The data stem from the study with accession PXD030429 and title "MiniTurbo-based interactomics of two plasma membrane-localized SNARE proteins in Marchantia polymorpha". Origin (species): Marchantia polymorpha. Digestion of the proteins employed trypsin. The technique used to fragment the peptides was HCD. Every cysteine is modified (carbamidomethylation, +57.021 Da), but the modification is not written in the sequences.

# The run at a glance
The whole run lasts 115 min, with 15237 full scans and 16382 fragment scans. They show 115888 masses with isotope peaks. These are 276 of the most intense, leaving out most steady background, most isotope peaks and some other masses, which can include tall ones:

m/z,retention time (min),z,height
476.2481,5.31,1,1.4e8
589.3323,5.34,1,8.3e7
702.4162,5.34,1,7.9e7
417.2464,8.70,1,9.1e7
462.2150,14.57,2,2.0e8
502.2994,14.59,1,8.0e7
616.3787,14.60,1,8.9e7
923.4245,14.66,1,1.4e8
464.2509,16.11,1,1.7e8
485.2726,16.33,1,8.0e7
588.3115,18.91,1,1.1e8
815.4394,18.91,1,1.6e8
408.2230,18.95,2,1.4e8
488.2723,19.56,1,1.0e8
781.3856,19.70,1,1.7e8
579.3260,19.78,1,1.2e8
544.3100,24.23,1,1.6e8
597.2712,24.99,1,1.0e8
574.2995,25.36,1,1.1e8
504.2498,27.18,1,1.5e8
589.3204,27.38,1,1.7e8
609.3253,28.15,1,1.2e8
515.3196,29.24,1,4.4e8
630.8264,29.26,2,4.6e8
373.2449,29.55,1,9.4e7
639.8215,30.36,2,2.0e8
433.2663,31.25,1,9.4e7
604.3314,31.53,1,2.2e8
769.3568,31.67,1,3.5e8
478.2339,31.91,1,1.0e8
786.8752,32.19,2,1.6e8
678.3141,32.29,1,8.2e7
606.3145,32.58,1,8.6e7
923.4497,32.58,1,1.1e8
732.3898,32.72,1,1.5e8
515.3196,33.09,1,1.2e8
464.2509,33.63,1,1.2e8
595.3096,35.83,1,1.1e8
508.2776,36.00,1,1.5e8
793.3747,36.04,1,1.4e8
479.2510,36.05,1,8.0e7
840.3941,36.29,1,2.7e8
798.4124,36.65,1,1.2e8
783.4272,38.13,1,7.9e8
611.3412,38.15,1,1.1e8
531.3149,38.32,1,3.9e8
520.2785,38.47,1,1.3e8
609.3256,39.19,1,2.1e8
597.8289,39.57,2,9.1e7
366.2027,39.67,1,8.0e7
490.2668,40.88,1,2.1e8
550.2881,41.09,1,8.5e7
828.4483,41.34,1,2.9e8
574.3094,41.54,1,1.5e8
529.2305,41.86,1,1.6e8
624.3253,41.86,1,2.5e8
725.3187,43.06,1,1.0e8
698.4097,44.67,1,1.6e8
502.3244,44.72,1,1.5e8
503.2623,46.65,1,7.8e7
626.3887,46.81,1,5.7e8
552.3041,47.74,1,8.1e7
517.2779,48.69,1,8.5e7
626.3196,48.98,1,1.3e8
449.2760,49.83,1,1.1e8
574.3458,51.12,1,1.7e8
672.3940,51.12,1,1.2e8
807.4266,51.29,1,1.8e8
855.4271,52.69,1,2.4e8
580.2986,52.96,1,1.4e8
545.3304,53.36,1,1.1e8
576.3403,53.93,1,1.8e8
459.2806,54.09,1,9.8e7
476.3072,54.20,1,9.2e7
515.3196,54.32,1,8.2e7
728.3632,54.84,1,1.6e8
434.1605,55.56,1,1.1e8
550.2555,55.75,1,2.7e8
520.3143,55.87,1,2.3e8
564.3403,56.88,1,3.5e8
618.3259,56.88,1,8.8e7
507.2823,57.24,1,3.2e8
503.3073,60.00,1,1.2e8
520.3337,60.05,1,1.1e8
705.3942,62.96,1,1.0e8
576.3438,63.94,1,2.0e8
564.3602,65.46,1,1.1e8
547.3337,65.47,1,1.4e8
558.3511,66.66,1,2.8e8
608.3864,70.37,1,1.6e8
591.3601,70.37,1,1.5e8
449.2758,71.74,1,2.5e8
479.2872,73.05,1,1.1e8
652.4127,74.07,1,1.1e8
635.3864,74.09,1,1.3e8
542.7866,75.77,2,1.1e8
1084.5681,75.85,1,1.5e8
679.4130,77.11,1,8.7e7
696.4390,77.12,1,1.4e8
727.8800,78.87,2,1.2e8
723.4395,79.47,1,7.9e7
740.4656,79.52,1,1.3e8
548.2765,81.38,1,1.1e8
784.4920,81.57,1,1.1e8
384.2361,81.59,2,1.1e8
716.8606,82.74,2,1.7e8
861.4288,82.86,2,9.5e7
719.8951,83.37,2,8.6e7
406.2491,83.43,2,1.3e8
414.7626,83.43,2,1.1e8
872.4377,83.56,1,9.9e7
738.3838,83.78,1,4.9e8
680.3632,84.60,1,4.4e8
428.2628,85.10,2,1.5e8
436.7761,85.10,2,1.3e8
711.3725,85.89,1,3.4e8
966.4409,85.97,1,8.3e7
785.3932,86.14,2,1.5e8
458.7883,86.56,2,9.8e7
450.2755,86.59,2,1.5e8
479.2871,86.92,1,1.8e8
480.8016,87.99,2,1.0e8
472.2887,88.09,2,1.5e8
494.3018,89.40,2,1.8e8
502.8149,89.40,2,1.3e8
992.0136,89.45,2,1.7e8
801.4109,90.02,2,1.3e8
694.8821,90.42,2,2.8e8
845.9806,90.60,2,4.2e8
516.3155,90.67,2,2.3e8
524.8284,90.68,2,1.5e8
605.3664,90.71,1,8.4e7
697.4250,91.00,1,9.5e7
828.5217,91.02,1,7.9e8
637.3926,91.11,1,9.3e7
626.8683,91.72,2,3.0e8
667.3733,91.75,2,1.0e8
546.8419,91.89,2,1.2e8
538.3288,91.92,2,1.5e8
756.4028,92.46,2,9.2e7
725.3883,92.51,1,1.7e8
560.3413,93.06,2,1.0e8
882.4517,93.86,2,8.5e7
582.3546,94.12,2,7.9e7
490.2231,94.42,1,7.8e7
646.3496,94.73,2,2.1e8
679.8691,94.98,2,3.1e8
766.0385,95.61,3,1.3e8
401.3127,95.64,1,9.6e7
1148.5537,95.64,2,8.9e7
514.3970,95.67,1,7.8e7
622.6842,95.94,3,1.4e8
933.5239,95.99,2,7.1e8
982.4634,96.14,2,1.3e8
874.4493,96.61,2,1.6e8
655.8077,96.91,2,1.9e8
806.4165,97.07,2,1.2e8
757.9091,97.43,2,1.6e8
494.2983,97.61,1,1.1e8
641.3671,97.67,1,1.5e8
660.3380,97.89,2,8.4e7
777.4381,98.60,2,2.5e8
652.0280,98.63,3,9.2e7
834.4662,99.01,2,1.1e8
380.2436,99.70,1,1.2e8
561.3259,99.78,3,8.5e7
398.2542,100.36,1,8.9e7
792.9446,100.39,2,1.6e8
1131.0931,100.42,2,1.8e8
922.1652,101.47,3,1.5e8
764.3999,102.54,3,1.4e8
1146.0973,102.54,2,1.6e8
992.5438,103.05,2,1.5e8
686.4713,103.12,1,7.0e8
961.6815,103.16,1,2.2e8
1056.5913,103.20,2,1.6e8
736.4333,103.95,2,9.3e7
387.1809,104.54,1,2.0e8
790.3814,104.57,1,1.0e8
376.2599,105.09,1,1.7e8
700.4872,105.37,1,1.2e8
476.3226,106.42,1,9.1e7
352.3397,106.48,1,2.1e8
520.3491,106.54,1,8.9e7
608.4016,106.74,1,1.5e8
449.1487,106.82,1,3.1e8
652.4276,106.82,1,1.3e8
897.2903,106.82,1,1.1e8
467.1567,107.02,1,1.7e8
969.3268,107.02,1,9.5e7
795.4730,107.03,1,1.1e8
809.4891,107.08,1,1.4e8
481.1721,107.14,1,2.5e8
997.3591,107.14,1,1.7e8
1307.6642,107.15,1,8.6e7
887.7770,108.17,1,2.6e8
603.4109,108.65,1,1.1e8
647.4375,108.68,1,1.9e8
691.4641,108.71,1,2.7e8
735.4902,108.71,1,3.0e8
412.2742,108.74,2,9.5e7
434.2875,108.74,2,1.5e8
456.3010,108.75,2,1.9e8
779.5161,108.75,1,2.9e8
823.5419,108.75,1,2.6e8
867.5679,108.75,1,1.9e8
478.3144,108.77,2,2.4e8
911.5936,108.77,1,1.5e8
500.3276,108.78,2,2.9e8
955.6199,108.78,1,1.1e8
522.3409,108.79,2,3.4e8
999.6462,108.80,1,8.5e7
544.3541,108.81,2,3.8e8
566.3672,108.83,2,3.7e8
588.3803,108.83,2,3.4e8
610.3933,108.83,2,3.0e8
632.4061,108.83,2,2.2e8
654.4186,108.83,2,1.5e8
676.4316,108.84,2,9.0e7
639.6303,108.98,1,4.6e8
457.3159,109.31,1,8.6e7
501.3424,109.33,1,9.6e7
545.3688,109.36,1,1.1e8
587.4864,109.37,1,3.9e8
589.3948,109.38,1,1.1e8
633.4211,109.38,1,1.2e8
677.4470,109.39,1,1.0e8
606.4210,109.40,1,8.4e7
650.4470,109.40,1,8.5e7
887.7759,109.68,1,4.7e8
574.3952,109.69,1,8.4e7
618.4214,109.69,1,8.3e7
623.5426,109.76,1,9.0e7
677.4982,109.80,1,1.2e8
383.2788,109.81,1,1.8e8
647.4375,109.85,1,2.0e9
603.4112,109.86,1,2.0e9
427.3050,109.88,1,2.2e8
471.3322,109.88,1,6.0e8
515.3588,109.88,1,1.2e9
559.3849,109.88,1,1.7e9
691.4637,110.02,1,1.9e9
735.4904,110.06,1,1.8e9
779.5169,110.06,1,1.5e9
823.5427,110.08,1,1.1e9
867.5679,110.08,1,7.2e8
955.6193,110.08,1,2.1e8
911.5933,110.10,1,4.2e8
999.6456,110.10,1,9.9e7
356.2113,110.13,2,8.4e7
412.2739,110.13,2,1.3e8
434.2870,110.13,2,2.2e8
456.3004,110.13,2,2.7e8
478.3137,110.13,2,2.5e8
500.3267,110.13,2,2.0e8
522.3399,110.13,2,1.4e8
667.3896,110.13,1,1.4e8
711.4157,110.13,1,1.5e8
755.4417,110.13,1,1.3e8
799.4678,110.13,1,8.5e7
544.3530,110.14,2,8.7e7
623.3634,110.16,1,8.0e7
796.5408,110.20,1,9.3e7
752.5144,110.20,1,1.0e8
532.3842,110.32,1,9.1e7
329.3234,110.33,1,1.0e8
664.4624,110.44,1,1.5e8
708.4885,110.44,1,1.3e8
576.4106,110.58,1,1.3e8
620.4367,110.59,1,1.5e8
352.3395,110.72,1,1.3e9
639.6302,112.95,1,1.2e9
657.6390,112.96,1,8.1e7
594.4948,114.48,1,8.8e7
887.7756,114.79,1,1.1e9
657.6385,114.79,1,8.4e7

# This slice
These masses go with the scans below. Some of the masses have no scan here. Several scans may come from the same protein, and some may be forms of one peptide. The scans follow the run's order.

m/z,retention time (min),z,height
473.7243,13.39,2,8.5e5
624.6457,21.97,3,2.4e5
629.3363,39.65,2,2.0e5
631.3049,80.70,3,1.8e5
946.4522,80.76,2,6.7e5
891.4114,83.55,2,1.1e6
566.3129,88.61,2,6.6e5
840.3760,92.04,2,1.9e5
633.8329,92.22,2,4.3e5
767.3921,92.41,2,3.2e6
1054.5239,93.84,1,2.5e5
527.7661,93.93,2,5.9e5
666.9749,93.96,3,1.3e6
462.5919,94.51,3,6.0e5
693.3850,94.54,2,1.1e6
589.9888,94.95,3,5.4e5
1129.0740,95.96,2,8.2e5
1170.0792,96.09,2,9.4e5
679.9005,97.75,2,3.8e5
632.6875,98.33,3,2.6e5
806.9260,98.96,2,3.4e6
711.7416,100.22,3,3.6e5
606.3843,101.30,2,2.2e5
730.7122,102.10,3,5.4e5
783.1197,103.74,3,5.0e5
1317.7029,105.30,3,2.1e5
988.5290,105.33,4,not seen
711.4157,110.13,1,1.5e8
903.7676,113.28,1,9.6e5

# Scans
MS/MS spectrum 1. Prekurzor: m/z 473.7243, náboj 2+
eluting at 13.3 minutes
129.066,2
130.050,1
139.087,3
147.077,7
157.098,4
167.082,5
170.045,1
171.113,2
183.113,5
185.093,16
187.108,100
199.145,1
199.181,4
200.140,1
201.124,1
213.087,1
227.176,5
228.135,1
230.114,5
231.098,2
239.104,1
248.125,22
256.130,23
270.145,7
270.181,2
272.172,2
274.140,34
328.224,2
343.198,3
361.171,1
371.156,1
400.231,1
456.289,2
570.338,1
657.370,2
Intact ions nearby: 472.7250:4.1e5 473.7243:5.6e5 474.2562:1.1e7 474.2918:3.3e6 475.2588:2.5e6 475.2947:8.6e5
Peptide call: ECSGIQPR
Confidence: probable, 90%
Next best: none in contention
Explained peaks:
- y2, 272.172
- y3, 400.231
- y5, 570.338
- y6, 657.370

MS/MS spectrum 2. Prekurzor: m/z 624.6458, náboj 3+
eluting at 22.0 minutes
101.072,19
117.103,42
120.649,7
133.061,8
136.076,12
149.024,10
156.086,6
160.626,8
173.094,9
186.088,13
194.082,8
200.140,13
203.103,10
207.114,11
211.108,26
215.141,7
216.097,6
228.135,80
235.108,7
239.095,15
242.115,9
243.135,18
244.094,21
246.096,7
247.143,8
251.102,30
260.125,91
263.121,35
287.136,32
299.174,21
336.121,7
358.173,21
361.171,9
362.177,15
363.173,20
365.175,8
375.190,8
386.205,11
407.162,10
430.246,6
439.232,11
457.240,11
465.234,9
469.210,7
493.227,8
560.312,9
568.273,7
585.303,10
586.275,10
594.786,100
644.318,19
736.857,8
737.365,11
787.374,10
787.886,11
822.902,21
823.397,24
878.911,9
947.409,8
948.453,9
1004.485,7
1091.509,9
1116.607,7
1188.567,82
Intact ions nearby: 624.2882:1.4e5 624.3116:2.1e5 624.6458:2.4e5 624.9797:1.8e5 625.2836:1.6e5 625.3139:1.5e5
Peptide call: VQATGQVPSGGNSEEQKR
Confidence: secure, 99%
Next best: none in contention
Explained peaks:
- immonium Q, 101.072
- int. AT, 173.094
- int. GQ, 186.088
- a2, 200.140
- b2-NH3, 211.108
- b2, 228.135
- int. PSG, 242.115
- int. TGQ, 287.136
- b3, 299.174
- int. QATG, 358.173
- int. EQK, 386.205
- b5-H2O, 439.232
- b5, 457.240
- y8-H2O^2, 465.234
- y4, 560.312
- b6-NH3, 568.273
- b6, 585.303
- y11-NH3^2, 586.275
- y11^2, 594.786
- y12^2, 644.318
- y14^2, 736.857
- y14^2 M+1, 737.365
- y15^2, 787.374
- y16^2, 822.902
- y16^2 M+1, 823.397
- y9, 1004.485
- y10, 1091.509
- y11, 1188.567

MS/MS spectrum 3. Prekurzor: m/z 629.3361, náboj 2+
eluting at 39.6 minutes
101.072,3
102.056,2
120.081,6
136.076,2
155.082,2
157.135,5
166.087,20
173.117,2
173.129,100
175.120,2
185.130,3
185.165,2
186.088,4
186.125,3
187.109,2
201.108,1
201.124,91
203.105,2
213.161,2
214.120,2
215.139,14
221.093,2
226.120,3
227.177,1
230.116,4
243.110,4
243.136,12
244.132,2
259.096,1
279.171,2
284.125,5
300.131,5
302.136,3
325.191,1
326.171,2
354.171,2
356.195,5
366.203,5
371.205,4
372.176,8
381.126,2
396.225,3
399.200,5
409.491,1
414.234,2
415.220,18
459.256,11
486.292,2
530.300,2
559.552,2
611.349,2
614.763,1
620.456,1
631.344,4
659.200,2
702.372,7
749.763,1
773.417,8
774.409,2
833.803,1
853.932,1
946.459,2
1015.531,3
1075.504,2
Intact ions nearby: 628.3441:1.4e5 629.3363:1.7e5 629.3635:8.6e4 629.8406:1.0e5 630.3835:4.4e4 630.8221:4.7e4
Peptide call: LEELAATAPQSK
Confidence: probable, 85%
Next best: none in contention
Explained peaks:
- immonium Q, 101.072
- immonium E, 102.056
- a2, 215.139
- b2, 243.136
- b3-H2O, 354.171
- b3, 372.176
- y4, 459.256
- y5, 530.300
- y6, 631.344
- y7, 702.372
- y8, 773.417
- y10, 1015.531

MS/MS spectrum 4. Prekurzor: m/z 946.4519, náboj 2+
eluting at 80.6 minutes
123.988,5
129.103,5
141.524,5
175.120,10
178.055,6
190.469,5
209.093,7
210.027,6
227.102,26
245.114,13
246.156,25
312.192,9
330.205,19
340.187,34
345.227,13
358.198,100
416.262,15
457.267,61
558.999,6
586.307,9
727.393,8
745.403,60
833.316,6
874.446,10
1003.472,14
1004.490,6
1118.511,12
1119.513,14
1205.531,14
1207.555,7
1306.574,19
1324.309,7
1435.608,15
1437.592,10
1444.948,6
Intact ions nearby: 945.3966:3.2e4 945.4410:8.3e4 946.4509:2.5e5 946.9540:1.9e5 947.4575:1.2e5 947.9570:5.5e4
Peptide call: [+42.0106]-TTLVETSDEEPTMAVAR
Confidence: secure, 99%
Next best: none in contention
Explained peaks:
- y1, 175.120
- b2-H2O, 227.102
- b2, 245.114
- y2, 246.156
- a3, 330.205
- b3-H2O, 340.187
- y3, 345.227
- b3, 358.198
- y4, 416.262
- b4, 457.267
- b5, 586.307
- y7-H2O, 727.393
- y7, 745.403
- y8, 874.446
- y9, 1003.472
- y10, 1118.511
- y10 M+1, 1119.513
- y11, 1205.531
- y12, 1306.574
- y13, 1435.608

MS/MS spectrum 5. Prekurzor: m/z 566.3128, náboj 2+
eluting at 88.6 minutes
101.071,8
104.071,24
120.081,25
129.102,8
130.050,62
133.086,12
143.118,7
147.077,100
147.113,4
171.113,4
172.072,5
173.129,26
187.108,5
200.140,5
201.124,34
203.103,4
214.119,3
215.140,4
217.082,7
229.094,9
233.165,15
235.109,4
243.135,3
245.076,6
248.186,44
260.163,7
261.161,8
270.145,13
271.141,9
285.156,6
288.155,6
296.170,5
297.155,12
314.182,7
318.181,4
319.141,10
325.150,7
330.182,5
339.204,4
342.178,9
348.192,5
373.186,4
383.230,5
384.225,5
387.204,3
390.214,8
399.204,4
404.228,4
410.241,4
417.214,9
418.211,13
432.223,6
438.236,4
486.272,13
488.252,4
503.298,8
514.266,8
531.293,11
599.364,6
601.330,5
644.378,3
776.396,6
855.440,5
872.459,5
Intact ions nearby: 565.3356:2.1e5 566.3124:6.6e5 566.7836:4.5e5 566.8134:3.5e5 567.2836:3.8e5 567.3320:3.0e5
Peptide call: IFGNVIGNGLQ
Confidence: secure, 99%
Next best: none in contention
Explained peaks:
- immonium Q, 101.071
- immonium F, 120.081
- y1-NH3, 130.050
- y1, 147.077
- int. GNG, 229.094
- a2, 233.165
- y2-NH3, 243.135
- y2, 260.163
- b2, 261.161
- int. GNV, 271.141
- int. IGN, 285.156
- b3, 318.181
- int. FGN, 319.141
- int. IGNG, 342.178
- int. GNVI, 384.225
- a4, 404.228
- int. FGNV, 418.211
- b4, 432.223
- y5, 488.252
- a5, 503.298
- b5-NH3, 514.266
- b5, 531.293
- y6, 601.330
- b6, 644.378
- b9-NH3, 855.440
- b9, 872.459

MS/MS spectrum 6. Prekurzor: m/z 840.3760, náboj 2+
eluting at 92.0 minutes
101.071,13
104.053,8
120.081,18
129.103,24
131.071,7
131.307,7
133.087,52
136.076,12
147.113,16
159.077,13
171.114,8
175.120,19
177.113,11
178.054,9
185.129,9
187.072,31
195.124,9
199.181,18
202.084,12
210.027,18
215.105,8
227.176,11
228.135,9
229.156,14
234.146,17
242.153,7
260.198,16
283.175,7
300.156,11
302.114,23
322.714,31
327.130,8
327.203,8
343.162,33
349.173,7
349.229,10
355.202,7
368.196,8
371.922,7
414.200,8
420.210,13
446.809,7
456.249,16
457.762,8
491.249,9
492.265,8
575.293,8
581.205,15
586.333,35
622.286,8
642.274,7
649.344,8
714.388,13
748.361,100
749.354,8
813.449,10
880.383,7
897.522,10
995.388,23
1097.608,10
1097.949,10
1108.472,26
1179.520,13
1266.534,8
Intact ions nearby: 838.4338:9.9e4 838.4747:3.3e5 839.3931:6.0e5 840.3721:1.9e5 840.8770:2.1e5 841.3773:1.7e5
Peptide call: DALNSAIDEEMAADSK
Confidence: secure, 99%
Next best: none in contention
Explained peaks:
- immonium M, 104.053
- y1-H2O, 129.103
- y1, 147.113
- a2, 159.077
- b2, 187.072
- y2, 234.146
- b3, 300.156
- y3, 349.173
- b4, 414.200
- y4, 420.210
- y5, 491.249
- y6, 622.286
- y8, 880.383
- y9, 995.388
- y10, 1108.472
- y11, 1179.520

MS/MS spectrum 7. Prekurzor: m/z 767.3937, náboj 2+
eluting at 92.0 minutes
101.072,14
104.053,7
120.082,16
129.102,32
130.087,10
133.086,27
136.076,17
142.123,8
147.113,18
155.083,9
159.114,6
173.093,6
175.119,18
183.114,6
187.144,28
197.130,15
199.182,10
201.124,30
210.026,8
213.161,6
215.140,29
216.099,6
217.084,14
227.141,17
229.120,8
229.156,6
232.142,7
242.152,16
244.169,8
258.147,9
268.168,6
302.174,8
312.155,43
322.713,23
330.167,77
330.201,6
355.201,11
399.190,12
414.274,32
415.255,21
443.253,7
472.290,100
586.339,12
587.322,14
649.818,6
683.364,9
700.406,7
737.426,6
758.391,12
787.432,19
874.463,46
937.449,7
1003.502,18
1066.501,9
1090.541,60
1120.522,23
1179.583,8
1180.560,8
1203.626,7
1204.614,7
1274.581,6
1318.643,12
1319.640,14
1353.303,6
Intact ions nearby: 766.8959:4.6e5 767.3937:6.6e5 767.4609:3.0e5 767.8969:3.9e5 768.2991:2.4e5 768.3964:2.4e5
Peptide call: ITDISESSIDPLSR picked at isotope +1
Confidence: secure, 99%
Next best: none in contention
Explained peaks:
- y1, 175.119
- int. IS-H2O, 183.114
- a2, 187.144
- b2-H2O, 197.130
- int. IS, 201.124
- b2, 215.140
- int. TD, 217.084
- int. DI, 229.120
- a3, 302.174
- b3-H2O, 312.155
- b3, 330.167
- a4, 415.255
- b4, 443.253
- y4, 472.290
- y5, 587.322
- y6-NH3, 683.364
- y6, 700.406
- precursor-NH3^2, 758.391
- y7, 787.432
- y8, 874.463
- y9, 1003.502
- y10, 1090.541
- y11, 1203.626
- y12, 1318.643
- y12 M+1, 1319.640

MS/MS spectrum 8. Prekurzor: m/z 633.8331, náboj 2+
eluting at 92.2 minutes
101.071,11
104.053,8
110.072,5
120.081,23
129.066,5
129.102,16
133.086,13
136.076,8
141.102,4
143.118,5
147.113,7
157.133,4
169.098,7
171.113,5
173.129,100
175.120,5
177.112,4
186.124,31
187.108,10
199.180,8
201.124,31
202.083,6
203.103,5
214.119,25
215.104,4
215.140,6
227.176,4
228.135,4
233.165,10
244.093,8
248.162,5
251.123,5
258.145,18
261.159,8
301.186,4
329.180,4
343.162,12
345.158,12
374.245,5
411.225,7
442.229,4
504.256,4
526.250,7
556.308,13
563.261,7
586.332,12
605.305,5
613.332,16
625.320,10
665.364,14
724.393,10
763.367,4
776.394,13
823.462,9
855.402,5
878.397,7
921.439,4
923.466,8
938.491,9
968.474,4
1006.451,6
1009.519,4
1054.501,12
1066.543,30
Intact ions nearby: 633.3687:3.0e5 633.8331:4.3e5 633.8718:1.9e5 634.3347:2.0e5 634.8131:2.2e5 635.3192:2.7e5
Peptide call: SLGADVVVDYTK
Confidence: secure, 99%
Next best: none in contention
Explained peaks:
- y1-H2O, 129.102
- immonium Y, 136.076
- y1, 147.113
- a2, 173.129
- b2, 201.124
- int. GAD, 244.093
- y2, 248.162
- b3, 258.145
- a4, 301.186
- b4, 329.180
- int. GADV, 343.162
- y3, 411.225
- y4, 526.250
- y5, 625.320
- y6, 724.393
- y7, 823.462
- y8, 938.491
- y9, 1009.519
- y10, 1066.543
Looks chimeric with: NVMFYGPPGTGK, 2+, precursor 634.31. Ions: b2 214.119, b3 345.158, y6 556.308, y7 613.332, y8 776.394, y9 923.466, y10 1054.501

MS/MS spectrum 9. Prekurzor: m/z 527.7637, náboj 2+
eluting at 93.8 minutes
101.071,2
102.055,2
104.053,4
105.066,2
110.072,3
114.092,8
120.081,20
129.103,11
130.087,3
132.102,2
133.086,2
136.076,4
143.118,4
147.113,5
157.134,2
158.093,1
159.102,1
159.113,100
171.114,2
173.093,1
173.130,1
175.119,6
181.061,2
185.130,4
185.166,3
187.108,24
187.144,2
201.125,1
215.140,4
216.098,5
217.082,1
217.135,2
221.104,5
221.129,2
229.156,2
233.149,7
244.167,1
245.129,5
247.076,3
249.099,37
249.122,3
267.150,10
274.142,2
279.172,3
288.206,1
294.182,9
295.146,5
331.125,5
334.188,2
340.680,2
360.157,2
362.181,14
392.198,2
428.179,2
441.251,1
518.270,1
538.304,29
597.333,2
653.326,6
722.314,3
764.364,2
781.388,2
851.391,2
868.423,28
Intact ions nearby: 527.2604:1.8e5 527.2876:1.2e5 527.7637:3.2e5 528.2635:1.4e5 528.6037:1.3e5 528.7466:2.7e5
Peptide call: SVSQDPFFK
Confidence: secure, 99%
Next best: none in contention
Explained peaks:
- immonium Q, 101.071
- immonium F, 120.081
- y1-H2O, 129.103
- y1-NH3, 130.087
- y1, 147.113
- a2, 159.113
- b2, 187.108
- int. SQ, 216.098
- int. PF-CO, 217.135
- int. PF, 245.129
- int. FF-CO, 267.150
- b3, 274.142
- y2, 294.182
- int. FF, 295.146
- int. SQD, 331.125
- int. DPF, 360.157
- int. PFF, 392.198
- int. SQDP, 428.179
- y3, 441.251
- y4, 538.304
- y5, 653.326
- y6-NH3, 764.364
- y6, 781.388
- y7-NH3, 851.391
- y7, 868.423

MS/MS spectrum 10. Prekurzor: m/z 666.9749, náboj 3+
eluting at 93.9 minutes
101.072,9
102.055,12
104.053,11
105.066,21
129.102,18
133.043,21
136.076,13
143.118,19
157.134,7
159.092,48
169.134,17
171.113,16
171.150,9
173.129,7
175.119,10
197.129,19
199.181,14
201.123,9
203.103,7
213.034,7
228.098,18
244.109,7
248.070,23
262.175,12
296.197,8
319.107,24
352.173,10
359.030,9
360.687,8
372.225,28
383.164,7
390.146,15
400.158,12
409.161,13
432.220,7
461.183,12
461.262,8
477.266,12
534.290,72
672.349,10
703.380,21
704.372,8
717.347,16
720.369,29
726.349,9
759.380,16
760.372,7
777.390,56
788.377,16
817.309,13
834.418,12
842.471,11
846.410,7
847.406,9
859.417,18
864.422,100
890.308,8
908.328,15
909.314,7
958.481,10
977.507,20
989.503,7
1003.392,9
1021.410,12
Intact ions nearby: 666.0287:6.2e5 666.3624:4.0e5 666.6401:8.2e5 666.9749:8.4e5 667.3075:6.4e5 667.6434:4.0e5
Peptide call: unidentified
A peptide near this m/z would explain some peaks: AIKGSNVATPVVAASEEPAGK, 3+, precursor 666.03. Ions: y4 372.225, y8 788.377, b9 842.471, y9 859.417, y10 958.481

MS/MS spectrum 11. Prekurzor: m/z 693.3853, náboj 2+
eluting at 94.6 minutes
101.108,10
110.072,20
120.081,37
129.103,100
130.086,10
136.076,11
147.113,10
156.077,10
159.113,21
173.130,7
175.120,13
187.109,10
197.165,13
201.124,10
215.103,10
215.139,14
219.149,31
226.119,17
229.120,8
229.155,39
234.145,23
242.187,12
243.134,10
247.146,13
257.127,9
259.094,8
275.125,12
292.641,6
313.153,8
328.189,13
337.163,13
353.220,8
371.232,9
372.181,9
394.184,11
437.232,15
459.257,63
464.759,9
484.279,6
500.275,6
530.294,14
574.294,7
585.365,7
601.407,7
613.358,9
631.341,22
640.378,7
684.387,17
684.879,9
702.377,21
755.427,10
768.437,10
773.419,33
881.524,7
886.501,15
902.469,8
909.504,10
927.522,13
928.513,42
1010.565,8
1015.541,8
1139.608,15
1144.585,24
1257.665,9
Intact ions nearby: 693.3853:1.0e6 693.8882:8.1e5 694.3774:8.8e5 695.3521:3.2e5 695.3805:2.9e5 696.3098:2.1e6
Compared with scan 3, this peptide measures about 128.10 Da heavier. Recurring here: that scan's y4, y5, y6, y7, y8 and y10. Moved by the same mass: that scan's b2 to 371.232 (b3 here), b3 to 500.275 (b4 here).
Peptide call: KLEELAATAPQSK
Confidence: secure, 99%
Next best: none in contention
Explained peaks:
- a1, 101.108
- y1-H2O, 129.103
- y1-NH3, 130.086
- y1, 147.113
- y2, 234.145
- b2, 242.187
- int. PQS, 313.153
- b3-H2O, 353.220
- b3, 371.232
- y4, 459.257
- b4, 500.275
- y5, 530.294
- a5, 585.365
- b5, 613.358
- y6, 631.341
- b6, 684.387
- precursor-NH3^2, 684.879
- y7, 702.377
- b7, 755.427
- y8, 773.419
- y9, 886.501
- b9-H2O, 909.504
- b9, 927.522
- y10, 1015.541
- y11, 1144.585
- y12, 1257.665

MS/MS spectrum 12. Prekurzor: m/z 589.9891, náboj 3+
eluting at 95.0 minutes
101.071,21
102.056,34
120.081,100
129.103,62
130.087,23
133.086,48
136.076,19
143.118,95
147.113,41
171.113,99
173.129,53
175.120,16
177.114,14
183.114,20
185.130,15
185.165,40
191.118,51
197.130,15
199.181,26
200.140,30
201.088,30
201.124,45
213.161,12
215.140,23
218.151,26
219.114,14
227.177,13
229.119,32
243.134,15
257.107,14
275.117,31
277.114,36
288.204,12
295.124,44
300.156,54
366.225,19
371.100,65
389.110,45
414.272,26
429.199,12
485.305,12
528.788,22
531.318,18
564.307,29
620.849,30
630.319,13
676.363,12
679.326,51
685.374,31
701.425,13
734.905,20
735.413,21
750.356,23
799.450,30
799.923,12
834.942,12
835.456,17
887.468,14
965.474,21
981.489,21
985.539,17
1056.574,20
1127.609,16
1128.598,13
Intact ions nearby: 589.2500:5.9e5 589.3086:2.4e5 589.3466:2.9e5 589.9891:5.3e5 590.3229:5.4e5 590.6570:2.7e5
Peptide call: VAEVELAADAGEKAPVAK
Confidence: secure, 99%
Next best: none in contention
Explained peaks:
- immonium E, 102.056
- y1-H2O, 129.103
- y1-NH3, 130.087
- a2, 143.118
- y1, 147.113
- b2, 171.113
- y2-H2O, 200.140
- y2-NH3, 201.124
- y2, 218.151
- b3, 300.156
- y4, 414.272
- int. AEVE, 429.199
- y5, 485.305
- y11^2, 528.788
- y12^2, 564.307
- y13^2, 620.849
- y14-H2O^2, 676.363
- y14^2, 685.374
- y15^2, 734.905
- y15^2 M+1, 735.413
- y17^2, 834.942
- y10, 985.539
- y11, 1056.574
- y12, 1127.609

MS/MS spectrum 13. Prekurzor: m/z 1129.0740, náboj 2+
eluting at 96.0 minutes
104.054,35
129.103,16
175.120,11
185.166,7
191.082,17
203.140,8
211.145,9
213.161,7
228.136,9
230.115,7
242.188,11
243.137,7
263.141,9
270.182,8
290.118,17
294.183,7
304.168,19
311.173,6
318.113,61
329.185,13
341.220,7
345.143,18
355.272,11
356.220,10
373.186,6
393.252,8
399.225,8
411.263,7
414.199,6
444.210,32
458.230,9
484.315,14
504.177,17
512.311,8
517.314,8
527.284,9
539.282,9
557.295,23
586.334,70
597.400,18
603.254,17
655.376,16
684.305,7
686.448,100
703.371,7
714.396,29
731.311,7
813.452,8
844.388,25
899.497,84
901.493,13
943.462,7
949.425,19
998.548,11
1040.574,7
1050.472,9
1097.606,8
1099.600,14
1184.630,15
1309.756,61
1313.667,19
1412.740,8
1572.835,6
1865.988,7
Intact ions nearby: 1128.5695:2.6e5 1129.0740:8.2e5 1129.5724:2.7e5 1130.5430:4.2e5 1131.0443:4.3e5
Peptide call: no reliable match

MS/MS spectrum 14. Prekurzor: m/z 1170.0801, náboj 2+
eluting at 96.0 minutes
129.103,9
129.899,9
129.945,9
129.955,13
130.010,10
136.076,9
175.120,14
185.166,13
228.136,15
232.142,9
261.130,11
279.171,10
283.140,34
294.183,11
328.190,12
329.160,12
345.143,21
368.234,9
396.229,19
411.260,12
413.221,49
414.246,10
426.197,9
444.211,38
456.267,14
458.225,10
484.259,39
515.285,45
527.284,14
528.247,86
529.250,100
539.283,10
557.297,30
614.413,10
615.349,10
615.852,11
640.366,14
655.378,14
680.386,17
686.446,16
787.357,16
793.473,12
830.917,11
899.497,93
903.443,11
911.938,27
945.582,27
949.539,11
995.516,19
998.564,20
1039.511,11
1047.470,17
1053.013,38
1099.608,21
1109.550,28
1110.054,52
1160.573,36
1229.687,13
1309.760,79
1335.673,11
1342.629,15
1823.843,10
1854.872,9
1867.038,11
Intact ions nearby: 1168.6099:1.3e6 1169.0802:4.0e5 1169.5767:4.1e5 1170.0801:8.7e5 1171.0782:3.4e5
Peptide call: unidentified

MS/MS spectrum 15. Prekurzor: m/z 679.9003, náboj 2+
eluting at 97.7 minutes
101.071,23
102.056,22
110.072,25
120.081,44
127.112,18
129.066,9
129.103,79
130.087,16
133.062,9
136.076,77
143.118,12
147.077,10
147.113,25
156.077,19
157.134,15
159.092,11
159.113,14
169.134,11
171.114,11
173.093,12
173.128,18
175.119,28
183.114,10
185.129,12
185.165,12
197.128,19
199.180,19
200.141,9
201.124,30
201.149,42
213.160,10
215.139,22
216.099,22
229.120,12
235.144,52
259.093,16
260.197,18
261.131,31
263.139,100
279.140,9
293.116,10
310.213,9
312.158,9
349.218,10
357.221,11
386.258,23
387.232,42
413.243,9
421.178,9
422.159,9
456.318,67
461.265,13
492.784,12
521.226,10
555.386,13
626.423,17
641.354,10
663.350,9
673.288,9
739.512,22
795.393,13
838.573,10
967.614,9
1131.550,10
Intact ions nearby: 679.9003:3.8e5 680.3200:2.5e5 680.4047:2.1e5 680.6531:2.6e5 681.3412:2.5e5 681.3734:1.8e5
Peptide call: VYEEVLAVPVIK
Confidence: secure, 99%
Next best: none in contention
Explained peaks:
- immonium E, 102.056
- y1-H2O, 129.103
- y1-NH3, 130.087
- immonium Y, 136.076
- y1, 147.113
- a2, 235.144
- y2, 260.197
- b2, 263.139
- int. PVI, 310.213
- int. YEE, 422.159
- y4, 456.318
- b4, 521.226
- y5, 555.386
- y6, 626.423
- y7, 739.512
- y8, 838.573
- y9, 967.614

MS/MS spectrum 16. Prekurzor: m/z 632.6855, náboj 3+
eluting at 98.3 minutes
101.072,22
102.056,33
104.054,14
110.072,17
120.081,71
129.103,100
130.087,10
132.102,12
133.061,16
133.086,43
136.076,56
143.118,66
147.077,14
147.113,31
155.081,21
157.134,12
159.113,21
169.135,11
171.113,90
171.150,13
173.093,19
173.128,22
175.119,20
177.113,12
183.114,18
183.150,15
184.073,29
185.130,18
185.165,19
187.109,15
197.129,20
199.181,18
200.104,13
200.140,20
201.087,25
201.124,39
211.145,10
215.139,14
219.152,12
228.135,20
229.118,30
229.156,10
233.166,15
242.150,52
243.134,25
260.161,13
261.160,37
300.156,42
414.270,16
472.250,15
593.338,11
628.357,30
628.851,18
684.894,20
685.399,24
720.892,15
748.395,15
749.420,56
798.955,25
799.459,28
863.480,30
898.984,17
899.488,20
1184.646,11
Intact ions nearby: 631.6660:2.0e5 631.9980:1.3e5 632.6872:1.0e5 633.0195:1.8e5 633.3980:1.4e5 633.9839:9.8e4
Relative to scan 12, this peptide measures about 128.09 Da heavier. Shared peaks include scan 12's b2, b3 and y1. Moved by the same mass, divided by the ion's charge: scan 12's y11 to 1184.646 (y12 here), y12^2 to 628.357 (y13^2 here), y13^2 to 684.894 (y14^2 here), y14^2 to 749.420 (y15^2 here), y15^2 to 798.955 (y16^2 here).
Peptide call: VAEVELAADAGEKAPVAKK
Confidence: probable, 90%
Next best: none in contention
Explained peaks:
- immonium E, 102.056
- y1-H2O, 129.103
- y1-NH3, 130.087
- a2, 143.118
- y1, 147.113
- b2, 171.113
- b3, 300.156
- y13^2, 628.357
- y14^2, 684.894
- y14^2 M+1, 685.399
- y15^2, 749.420
- y16^2, 798.955
- y16^2 M+1, 799.459
- y17^2, 863.480
- y18^2, 898.984
- y18^2 M+1, 899.488
- y12, 1184.646

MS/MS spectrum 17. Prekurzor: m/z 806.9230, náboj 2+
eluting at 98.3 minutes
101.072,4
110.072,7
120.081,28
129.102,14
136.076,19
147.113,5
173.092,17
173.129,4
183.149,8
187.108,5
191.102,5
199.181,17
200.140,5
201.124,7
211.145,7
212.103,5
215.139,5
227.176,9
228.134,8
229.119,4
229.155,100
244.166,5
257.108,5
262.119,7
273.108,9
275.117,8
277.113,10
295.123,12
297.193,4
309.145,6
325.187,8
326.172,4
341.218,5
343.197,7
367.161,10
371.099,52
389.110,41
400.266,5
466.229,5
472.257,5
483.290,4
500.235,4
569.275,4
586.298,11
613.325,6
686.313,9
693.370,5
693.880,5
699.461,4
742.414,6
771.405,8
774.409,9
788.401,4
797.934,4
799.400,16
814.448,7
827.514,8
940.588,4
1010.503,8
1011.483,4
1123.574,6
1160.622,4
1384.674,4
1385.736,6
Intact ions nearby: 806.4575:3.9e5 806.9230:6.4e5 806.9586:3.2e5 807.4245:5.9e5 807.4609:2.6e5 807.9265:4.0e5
Peptide call: LPPGDVGYPGGIFNPL
Confidence: probable, 85%
Next best: none in contention
Explained peaks:
- immonium F, 120.081
- immonium Y, 136.076
- a2, 183.149
- b2, 211.145
- int. PGG, 212.103
- int. GGI, 228.134
- y2, 229.155
- y3-H2O, 325.187
- y3-NH3, 326.172
- y3, 343.197
- int. PPGD, 367.161
- int. PPGDV, 466.229
- y4-H2O, 472.257
- int. PGGIFN, 586.298
- a8, 771.405
- b8, 799.400
- y8, 814.448
- b11, 1010.503
- b12, 1123.574
- b14, 1384.674

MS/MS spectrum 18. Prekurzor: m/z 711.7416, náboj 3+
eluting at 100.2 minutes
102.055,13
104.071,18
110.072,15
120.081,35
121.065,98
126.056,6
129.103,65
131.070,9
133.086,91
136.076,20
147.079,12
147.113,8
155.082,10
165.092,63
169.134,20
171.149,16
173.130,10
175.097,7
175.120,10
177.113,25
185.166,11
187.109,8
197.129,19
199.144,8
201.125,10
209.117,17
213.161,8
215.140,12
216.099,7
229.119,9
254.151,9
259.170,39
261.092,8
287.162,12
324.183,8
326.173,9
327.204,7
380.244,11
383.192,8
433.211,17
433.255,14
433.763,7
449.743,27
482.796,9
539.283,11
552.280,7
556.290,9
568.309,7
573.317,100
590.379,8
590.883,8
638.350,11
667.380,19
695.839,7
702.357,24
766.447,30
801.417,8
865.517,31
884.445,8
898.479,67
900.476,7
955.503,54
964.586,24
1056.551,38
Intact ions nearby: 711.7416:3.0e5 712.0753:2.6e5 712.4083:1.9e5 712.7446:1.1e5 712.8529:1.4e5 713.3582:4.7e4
Peptide call: VVKPDGGLVVITGPVEPPGFR
Confidence: secure, 99%
Next best: none in contention
Explained peaks:
- immonium E, 102.055
- immonium F, 120.081
- a2, 171.149
- y1, 175.120
- b2, 199.144
- int. GPV, 254.151
- y5^2, 287.162
- int. PVE, 326.173
- int. GGLV, 327.204
- int. GPVE, 383.192
- y8^2, 449.743
- b10^2, 482.796
- int. PDGGLV, 539.283
- y5-NH3, 556.290
- y5, 573.317
- y6, 702.357
- b8, 766.447
- b9, 865.517
- y8, 898.479
- y9, 955.503
- b10, 964.586
- y10, 1056.551

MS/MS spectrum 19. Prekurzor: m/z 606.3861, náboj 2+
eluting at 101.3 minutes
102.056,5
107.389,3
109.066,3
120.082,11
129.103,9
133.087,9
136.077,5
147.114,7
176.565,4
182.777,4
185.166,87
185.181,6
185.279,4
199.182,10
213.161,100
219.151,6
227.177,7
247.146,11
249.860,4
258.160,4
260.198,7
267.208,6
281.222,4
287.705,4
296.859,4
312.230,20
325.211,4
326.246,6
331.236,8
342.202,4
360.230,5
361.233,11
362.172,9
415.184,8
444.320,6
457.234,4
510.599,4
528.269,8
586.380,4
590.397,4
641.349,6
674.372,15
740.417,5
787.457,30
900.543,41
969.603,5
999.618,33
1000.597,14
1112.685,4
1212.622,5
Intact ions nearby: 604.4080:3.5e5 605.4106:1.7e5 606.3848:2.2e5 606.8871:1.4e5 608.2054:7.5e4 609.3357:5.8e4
Peptide call: VLVLLDDLALK
Confidence: secure, 99%
Next best: none in contention
Explained peaks:
- y1-H2O, 129.103
- y1, 147.114
- a2, 185.166
- int. LL-CO, 199.182
- b2, 213.161
- int. LL, 227.177
- y2, 260.198
- b3, 312.230
- int. LVL, 326.246
- y3, 331.236
- int. LLD, 342.202
- int. DDLA, 415.184
- y4, 444.320
- int. LLDD, 457.234
- y6, 674.372
- y7, 787.457
- y8, 900.543
- y9, 999.618
- y10, 1112.685

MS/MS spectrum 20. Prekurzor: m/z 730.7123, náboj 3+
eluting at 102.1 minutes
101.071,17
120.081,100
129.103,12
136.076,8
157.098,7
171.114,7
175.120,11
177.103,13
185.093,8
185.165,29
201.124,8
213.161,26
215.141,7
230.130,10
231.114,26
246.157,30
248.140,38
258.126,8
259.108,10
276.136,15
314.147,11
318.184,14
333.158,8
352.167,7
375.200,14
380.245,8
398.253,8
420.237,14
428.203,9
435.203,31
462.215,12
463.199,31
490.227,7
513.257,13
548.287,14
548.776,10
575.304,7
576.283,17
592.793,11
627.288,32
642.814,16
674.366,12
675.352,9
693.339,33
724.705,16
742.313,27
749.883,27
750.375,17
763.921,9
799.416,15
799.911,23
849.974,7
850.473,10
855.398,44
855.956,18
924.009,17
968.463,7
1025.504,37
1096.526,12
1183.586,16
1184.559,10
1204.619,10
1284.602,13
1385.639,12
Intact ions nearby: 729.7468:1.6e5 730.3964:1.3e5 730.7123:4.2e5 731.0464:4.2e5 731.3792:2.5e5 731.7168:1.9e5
Peptide call: QFGFIVLTTSAGIIDHDEAR
Confidence: secure, 99%
Next best: none in contention
Explained peaks:
- a1, 101.071
- immonium F, 120.081
- int. GI, 171.114
- y1, 175.120
- int. IV-CO, 185.165
- int. IV, 213.161
- int. LT, 215.141
- y2, 246.157
- a2, 248.140
- b2-H2O, 258.126
- b2-NH3, 259.108
- b2, 276.136
- y5^2, 314.147
- int. GFI, 318.184
- b3, 333.158
- int. FGF, 352.167
- y3, 375.200
- y7^2, 428.203
- b4-H2O, 462.215
- b4-NH3, 463.199
- y4, 490.227
- y9^2, 513.257
- y10^2, 548.776
- b5-H2O, 575.304
- b5-NH3, 576.283
- y5, 627.288
- y12^2, 642.814
- b6-H2O, 674.366
- b6-NH3, 675.352
- y13^2, 693.339
- precursor-H2O^3, 724.705
- y6, 742.313
- y14^2, 749.883
- y15^2, 799.416
- y15^2 M+1, 799.911
- y7, 855.398
- y16^2, 855.956
- y9, 1025.504
- y11, 1183.586

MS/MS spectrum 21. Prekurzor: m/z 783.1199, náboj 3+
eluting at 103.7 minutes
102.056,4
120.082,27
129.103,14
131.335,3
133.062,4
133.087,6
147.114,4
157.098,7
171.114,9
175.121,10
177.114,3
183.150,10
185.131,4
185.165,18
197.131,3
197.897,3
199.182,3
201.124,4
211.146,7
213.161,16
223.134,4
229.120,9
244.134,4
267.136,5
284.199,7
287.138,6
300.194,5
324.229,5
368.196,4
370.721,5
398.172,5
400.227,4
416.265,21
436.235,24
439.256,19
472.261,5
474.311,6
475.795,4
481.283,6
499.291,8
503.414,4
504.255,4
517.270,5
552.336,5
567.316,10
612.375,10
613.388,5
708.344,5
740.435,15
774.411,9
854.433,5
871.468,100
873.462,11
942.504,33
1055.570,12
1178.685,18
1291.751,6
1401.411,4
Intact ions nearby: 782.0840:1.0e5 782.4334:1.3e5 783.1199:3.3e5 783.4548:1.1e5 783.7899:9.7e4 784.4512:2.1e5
Peptide call: VLSAGAIQPLLDLLAPGNEISVR picked at isotope +1
Confidence: secure, 99%
Next best: none in contention
Explained peaks:
- immonium E, 102.056
- y1, 175.121
- int. PL-CO, 183.150
- int. AI, 185.131
- a2, 185.165
- int. LS, 201.124
- int. PL, 211.146
- b2, 213.161
- int. LD, 229.120
- int. SAGA, 287.138
- b3, 300.194
- int. PLL, 324.229
- int. PGNE, 398.172
- y8^2, 436.235
- int. PLLD, 439.256
- y4, 474.311
- b6-H2O, 481.283
- b6, 499.291
- b7, 612.375
- b8, 740.435
- y7, 774.411
- y8-NH3, 854.433
- y8, 871.468
- y9, 942.504
- b12, 1178.685

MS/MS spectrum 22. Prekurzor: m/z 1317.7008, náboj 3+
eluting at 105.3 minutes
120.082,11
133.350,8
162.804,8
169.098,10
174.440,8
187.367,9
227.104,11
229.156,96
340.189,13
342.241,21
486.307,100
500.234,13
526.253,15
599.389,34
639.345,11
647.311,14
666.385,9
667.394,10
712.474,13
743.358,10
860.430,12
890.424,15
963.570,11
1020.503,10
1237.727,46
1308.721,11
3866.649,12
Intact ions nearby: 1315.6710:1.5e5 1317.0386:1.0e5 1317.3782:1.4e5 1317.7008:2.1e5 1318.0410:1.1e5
Peptide call: SSSISVAEVATTALSN[+0.9840]LLLDPELAEEAPAEDIILPLTR picked at isotope +1
Confidence: outside chance, 35%
Next best: SSSISVAEVATTALSNLLLDPELAEEAPAEDIILPLTR picked at isotope +2 - outside chance, 25%
Explained peaks under the best match:
- int. PEL, 340.189
- y4, 486.307
- int. PAEDI, 526.253
- y5, 599.389
- y6, 712.474
- b8-H2O, 743.358
- b9, 860.430
- y11, 1237.727

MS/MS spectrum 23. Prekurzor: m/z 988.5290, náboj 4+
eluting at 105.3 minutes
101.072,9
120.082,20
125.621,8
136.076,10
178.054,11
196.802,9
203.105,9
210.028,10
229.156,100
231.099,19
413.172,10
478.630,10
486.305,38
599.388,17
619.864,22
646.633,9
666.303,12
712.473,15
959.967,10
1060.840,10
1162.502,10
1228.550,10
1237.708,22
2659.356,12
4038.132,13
Peptide call: SSSISVAEVATTALSNLLLDPELAEEAPAEDIILPLTR picked at isotope +2
Confidence: uncertain, 55%
Next best: SSSISVAEVATTALSN[+0.9840]LLLDPELAEEAPAEDIILPLTR picked at isotope +1 - outside chance, 5%
Explained peaks under the best match:
- y4, 486.305
- y5, 599.388
- y6, 712.473
- y11, 1237.708

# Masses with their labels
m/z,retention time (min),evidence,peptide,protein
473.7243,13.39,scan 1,ECSGIQPR,Ribosomal protein/NADH dehydrogenase domain-containing protein (A0A2R6XJ62)
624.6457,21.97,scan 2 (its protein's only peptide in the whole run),VQATGQVPSGGNSEEQKR,threonine--tRNA ligase (A0AAF6ATB1) (rests on one peptide)
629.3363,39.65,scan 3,LEELAATAPQSK,Ribosomal protein/NADH dehydrogenase domain-containing protein (A0A2R6XJ62)
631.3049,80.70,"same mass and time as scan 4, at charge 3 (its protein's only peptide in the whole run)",[+42.0106]-TTLVETSDEEPTMAVAR,Eukaryotic translation initiation factor 3 subunit M (A0A176WJM5) (rests on one peptide)
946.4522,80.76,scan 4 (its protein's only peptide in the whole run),[+42.0106]-TTLVETSDEEPTMAVAR,Eukaryotic translation initiation factor 3 subunit M (A0A176WJM5) (rests on one peptide)
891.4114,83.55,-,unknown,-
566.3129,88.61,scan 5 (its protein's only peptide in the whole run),IFGNVIGNGLQ,Small ribosomal subunit protein mS33 (A0A176W9V7) (rests on one peptide)
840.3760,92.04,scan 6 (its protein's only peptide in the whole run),DALNSAIDEEMAADSK,Pyruvate dehydrogenase E1 component subunit beta (A0A176WNQ3) (rests on one peptide)
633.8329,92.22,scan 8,SLGADVVVDYTK,Enoyl reductase (ER) domain-containing protein (A0A176VX20)
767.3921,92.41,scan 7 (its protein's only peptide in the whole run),ITDISESSIDPLSR picked at isotope +1,THIF-type NAD/FAD binding fold domain-containing protein (A0A176WLS2) (rests on one peptide)
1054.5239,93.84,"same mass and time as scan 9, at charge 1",SVSQDPFFK,"Chlorophyll a-b binding protein, chloroplastic (A0A176W1W6)"
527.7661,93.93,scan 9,SVSQDPFFK,"Chlorophyll a-b binding protein, chloroplastic (A0A176W1W6)"
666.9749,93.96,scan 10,unknown,-
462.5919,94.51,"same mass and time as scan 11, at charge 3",KLEELAATAPQSK,Ribosomal protein/NADH dehydrogenase domain-containing protein (A0A2R6XJ62)
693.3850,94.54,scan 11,KLEELAATAPQSK,Ribosomal protein/NADH dehydrogenase domain-containing protein (A0A2R6XJ62)
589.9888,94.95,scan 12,VAEVELAADAGEKAPVAK,proline--tRNA ligase (A0A176VDQ2)
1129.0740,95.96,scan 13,unknown,-
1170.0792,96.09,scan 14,unknown,-
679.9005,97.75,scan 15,VYEEVLAVPVIK,proline--tRNA ligase (A0A176VDQ2)
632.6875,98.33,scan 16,VAEVELAADAGEKAPVAKK,proline--tRNA ligase (A0A176VDQ2)
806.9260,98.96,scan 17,LPPGDVGYPGGIFNPL,"Chlorophyll a-b binding protein, chloroplastic (A0A176W1W6)"
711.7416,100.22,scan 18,VVKPDGGLVVITGPVEPPGFR,Enoyl reductase (ER) domain-containing protein (A0A176VX20)
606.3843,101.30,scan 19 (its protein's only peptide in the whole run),VLVLLDDLALK,Dolichyl-diphosphooligosaccharide--protein glycosyltransferase 48 kDa subunit (A0AAF6AK28) (rests on one peptide)
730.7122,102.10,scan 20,QFGFIVLTTSAGIIDHDEAR,40S ribosomal protein S15a (A0A176W5G8)
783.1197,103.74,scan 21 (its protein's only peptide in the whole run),VLSAGAIQPLLDLLAPGNEISVR picked at isotope +1,C2 domain-containing protein (A0A176WMR2) (rests on one peptide)
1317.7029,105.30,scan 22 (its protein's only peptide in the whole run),SSSISVAEVATTALSN[+0.9840]LLLDPELAEEAPAEDIILPLTR picked at isotope +1 (only a guess),"C2 domain-containing protein (A0A176WMR2), if the peptide is right (rests on one peptide)"
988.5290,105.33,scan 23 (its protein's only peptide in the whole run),SSSISVAEVATTALSNLLLDPELAEEAPAEDIILPLTR picked at isotope +2 (uncertain),"C2 domain-containing protein (A0A176WMR2), if the peptide is right (rests on one peptide)"
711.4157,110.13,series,"probably an ethoxylated polymer, one of a series 44.026 Da apart in neutral mass",-
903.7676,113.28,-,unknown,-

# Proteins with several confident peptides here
- Scans 1, 3 and 11: 3 peptides of Ribosomal protein/NADH dehydrogenase domain-containing protein (MARPO_0012s0093, A0A2R6XJ62). These scans cover residues 52-59 and 85-97 of its 102 residues.
- Scans 8 and 18: 2 peptides of Enoyl reductase (ER) domain-containing protein (AXG93_4620s1650, A0A176VX20). These scans cover residues 286-297 and 322-342 of its 401 residues.
- Scans 9 and 17: 2 peptides of Chlorophyll a-b binding protein, chloroplastic (AXG93_1440s1100, A0A176W1W6). These scans cover residues 163-171 and 175-190 of its 249 residues.
- Scans 12, 15 and 16: 3 peptides of proline--tRNA ligase (AXG93_4448s1320, A0A176VDQ2). These scans cover residues 8-26 and 238-249 of its 540 residues.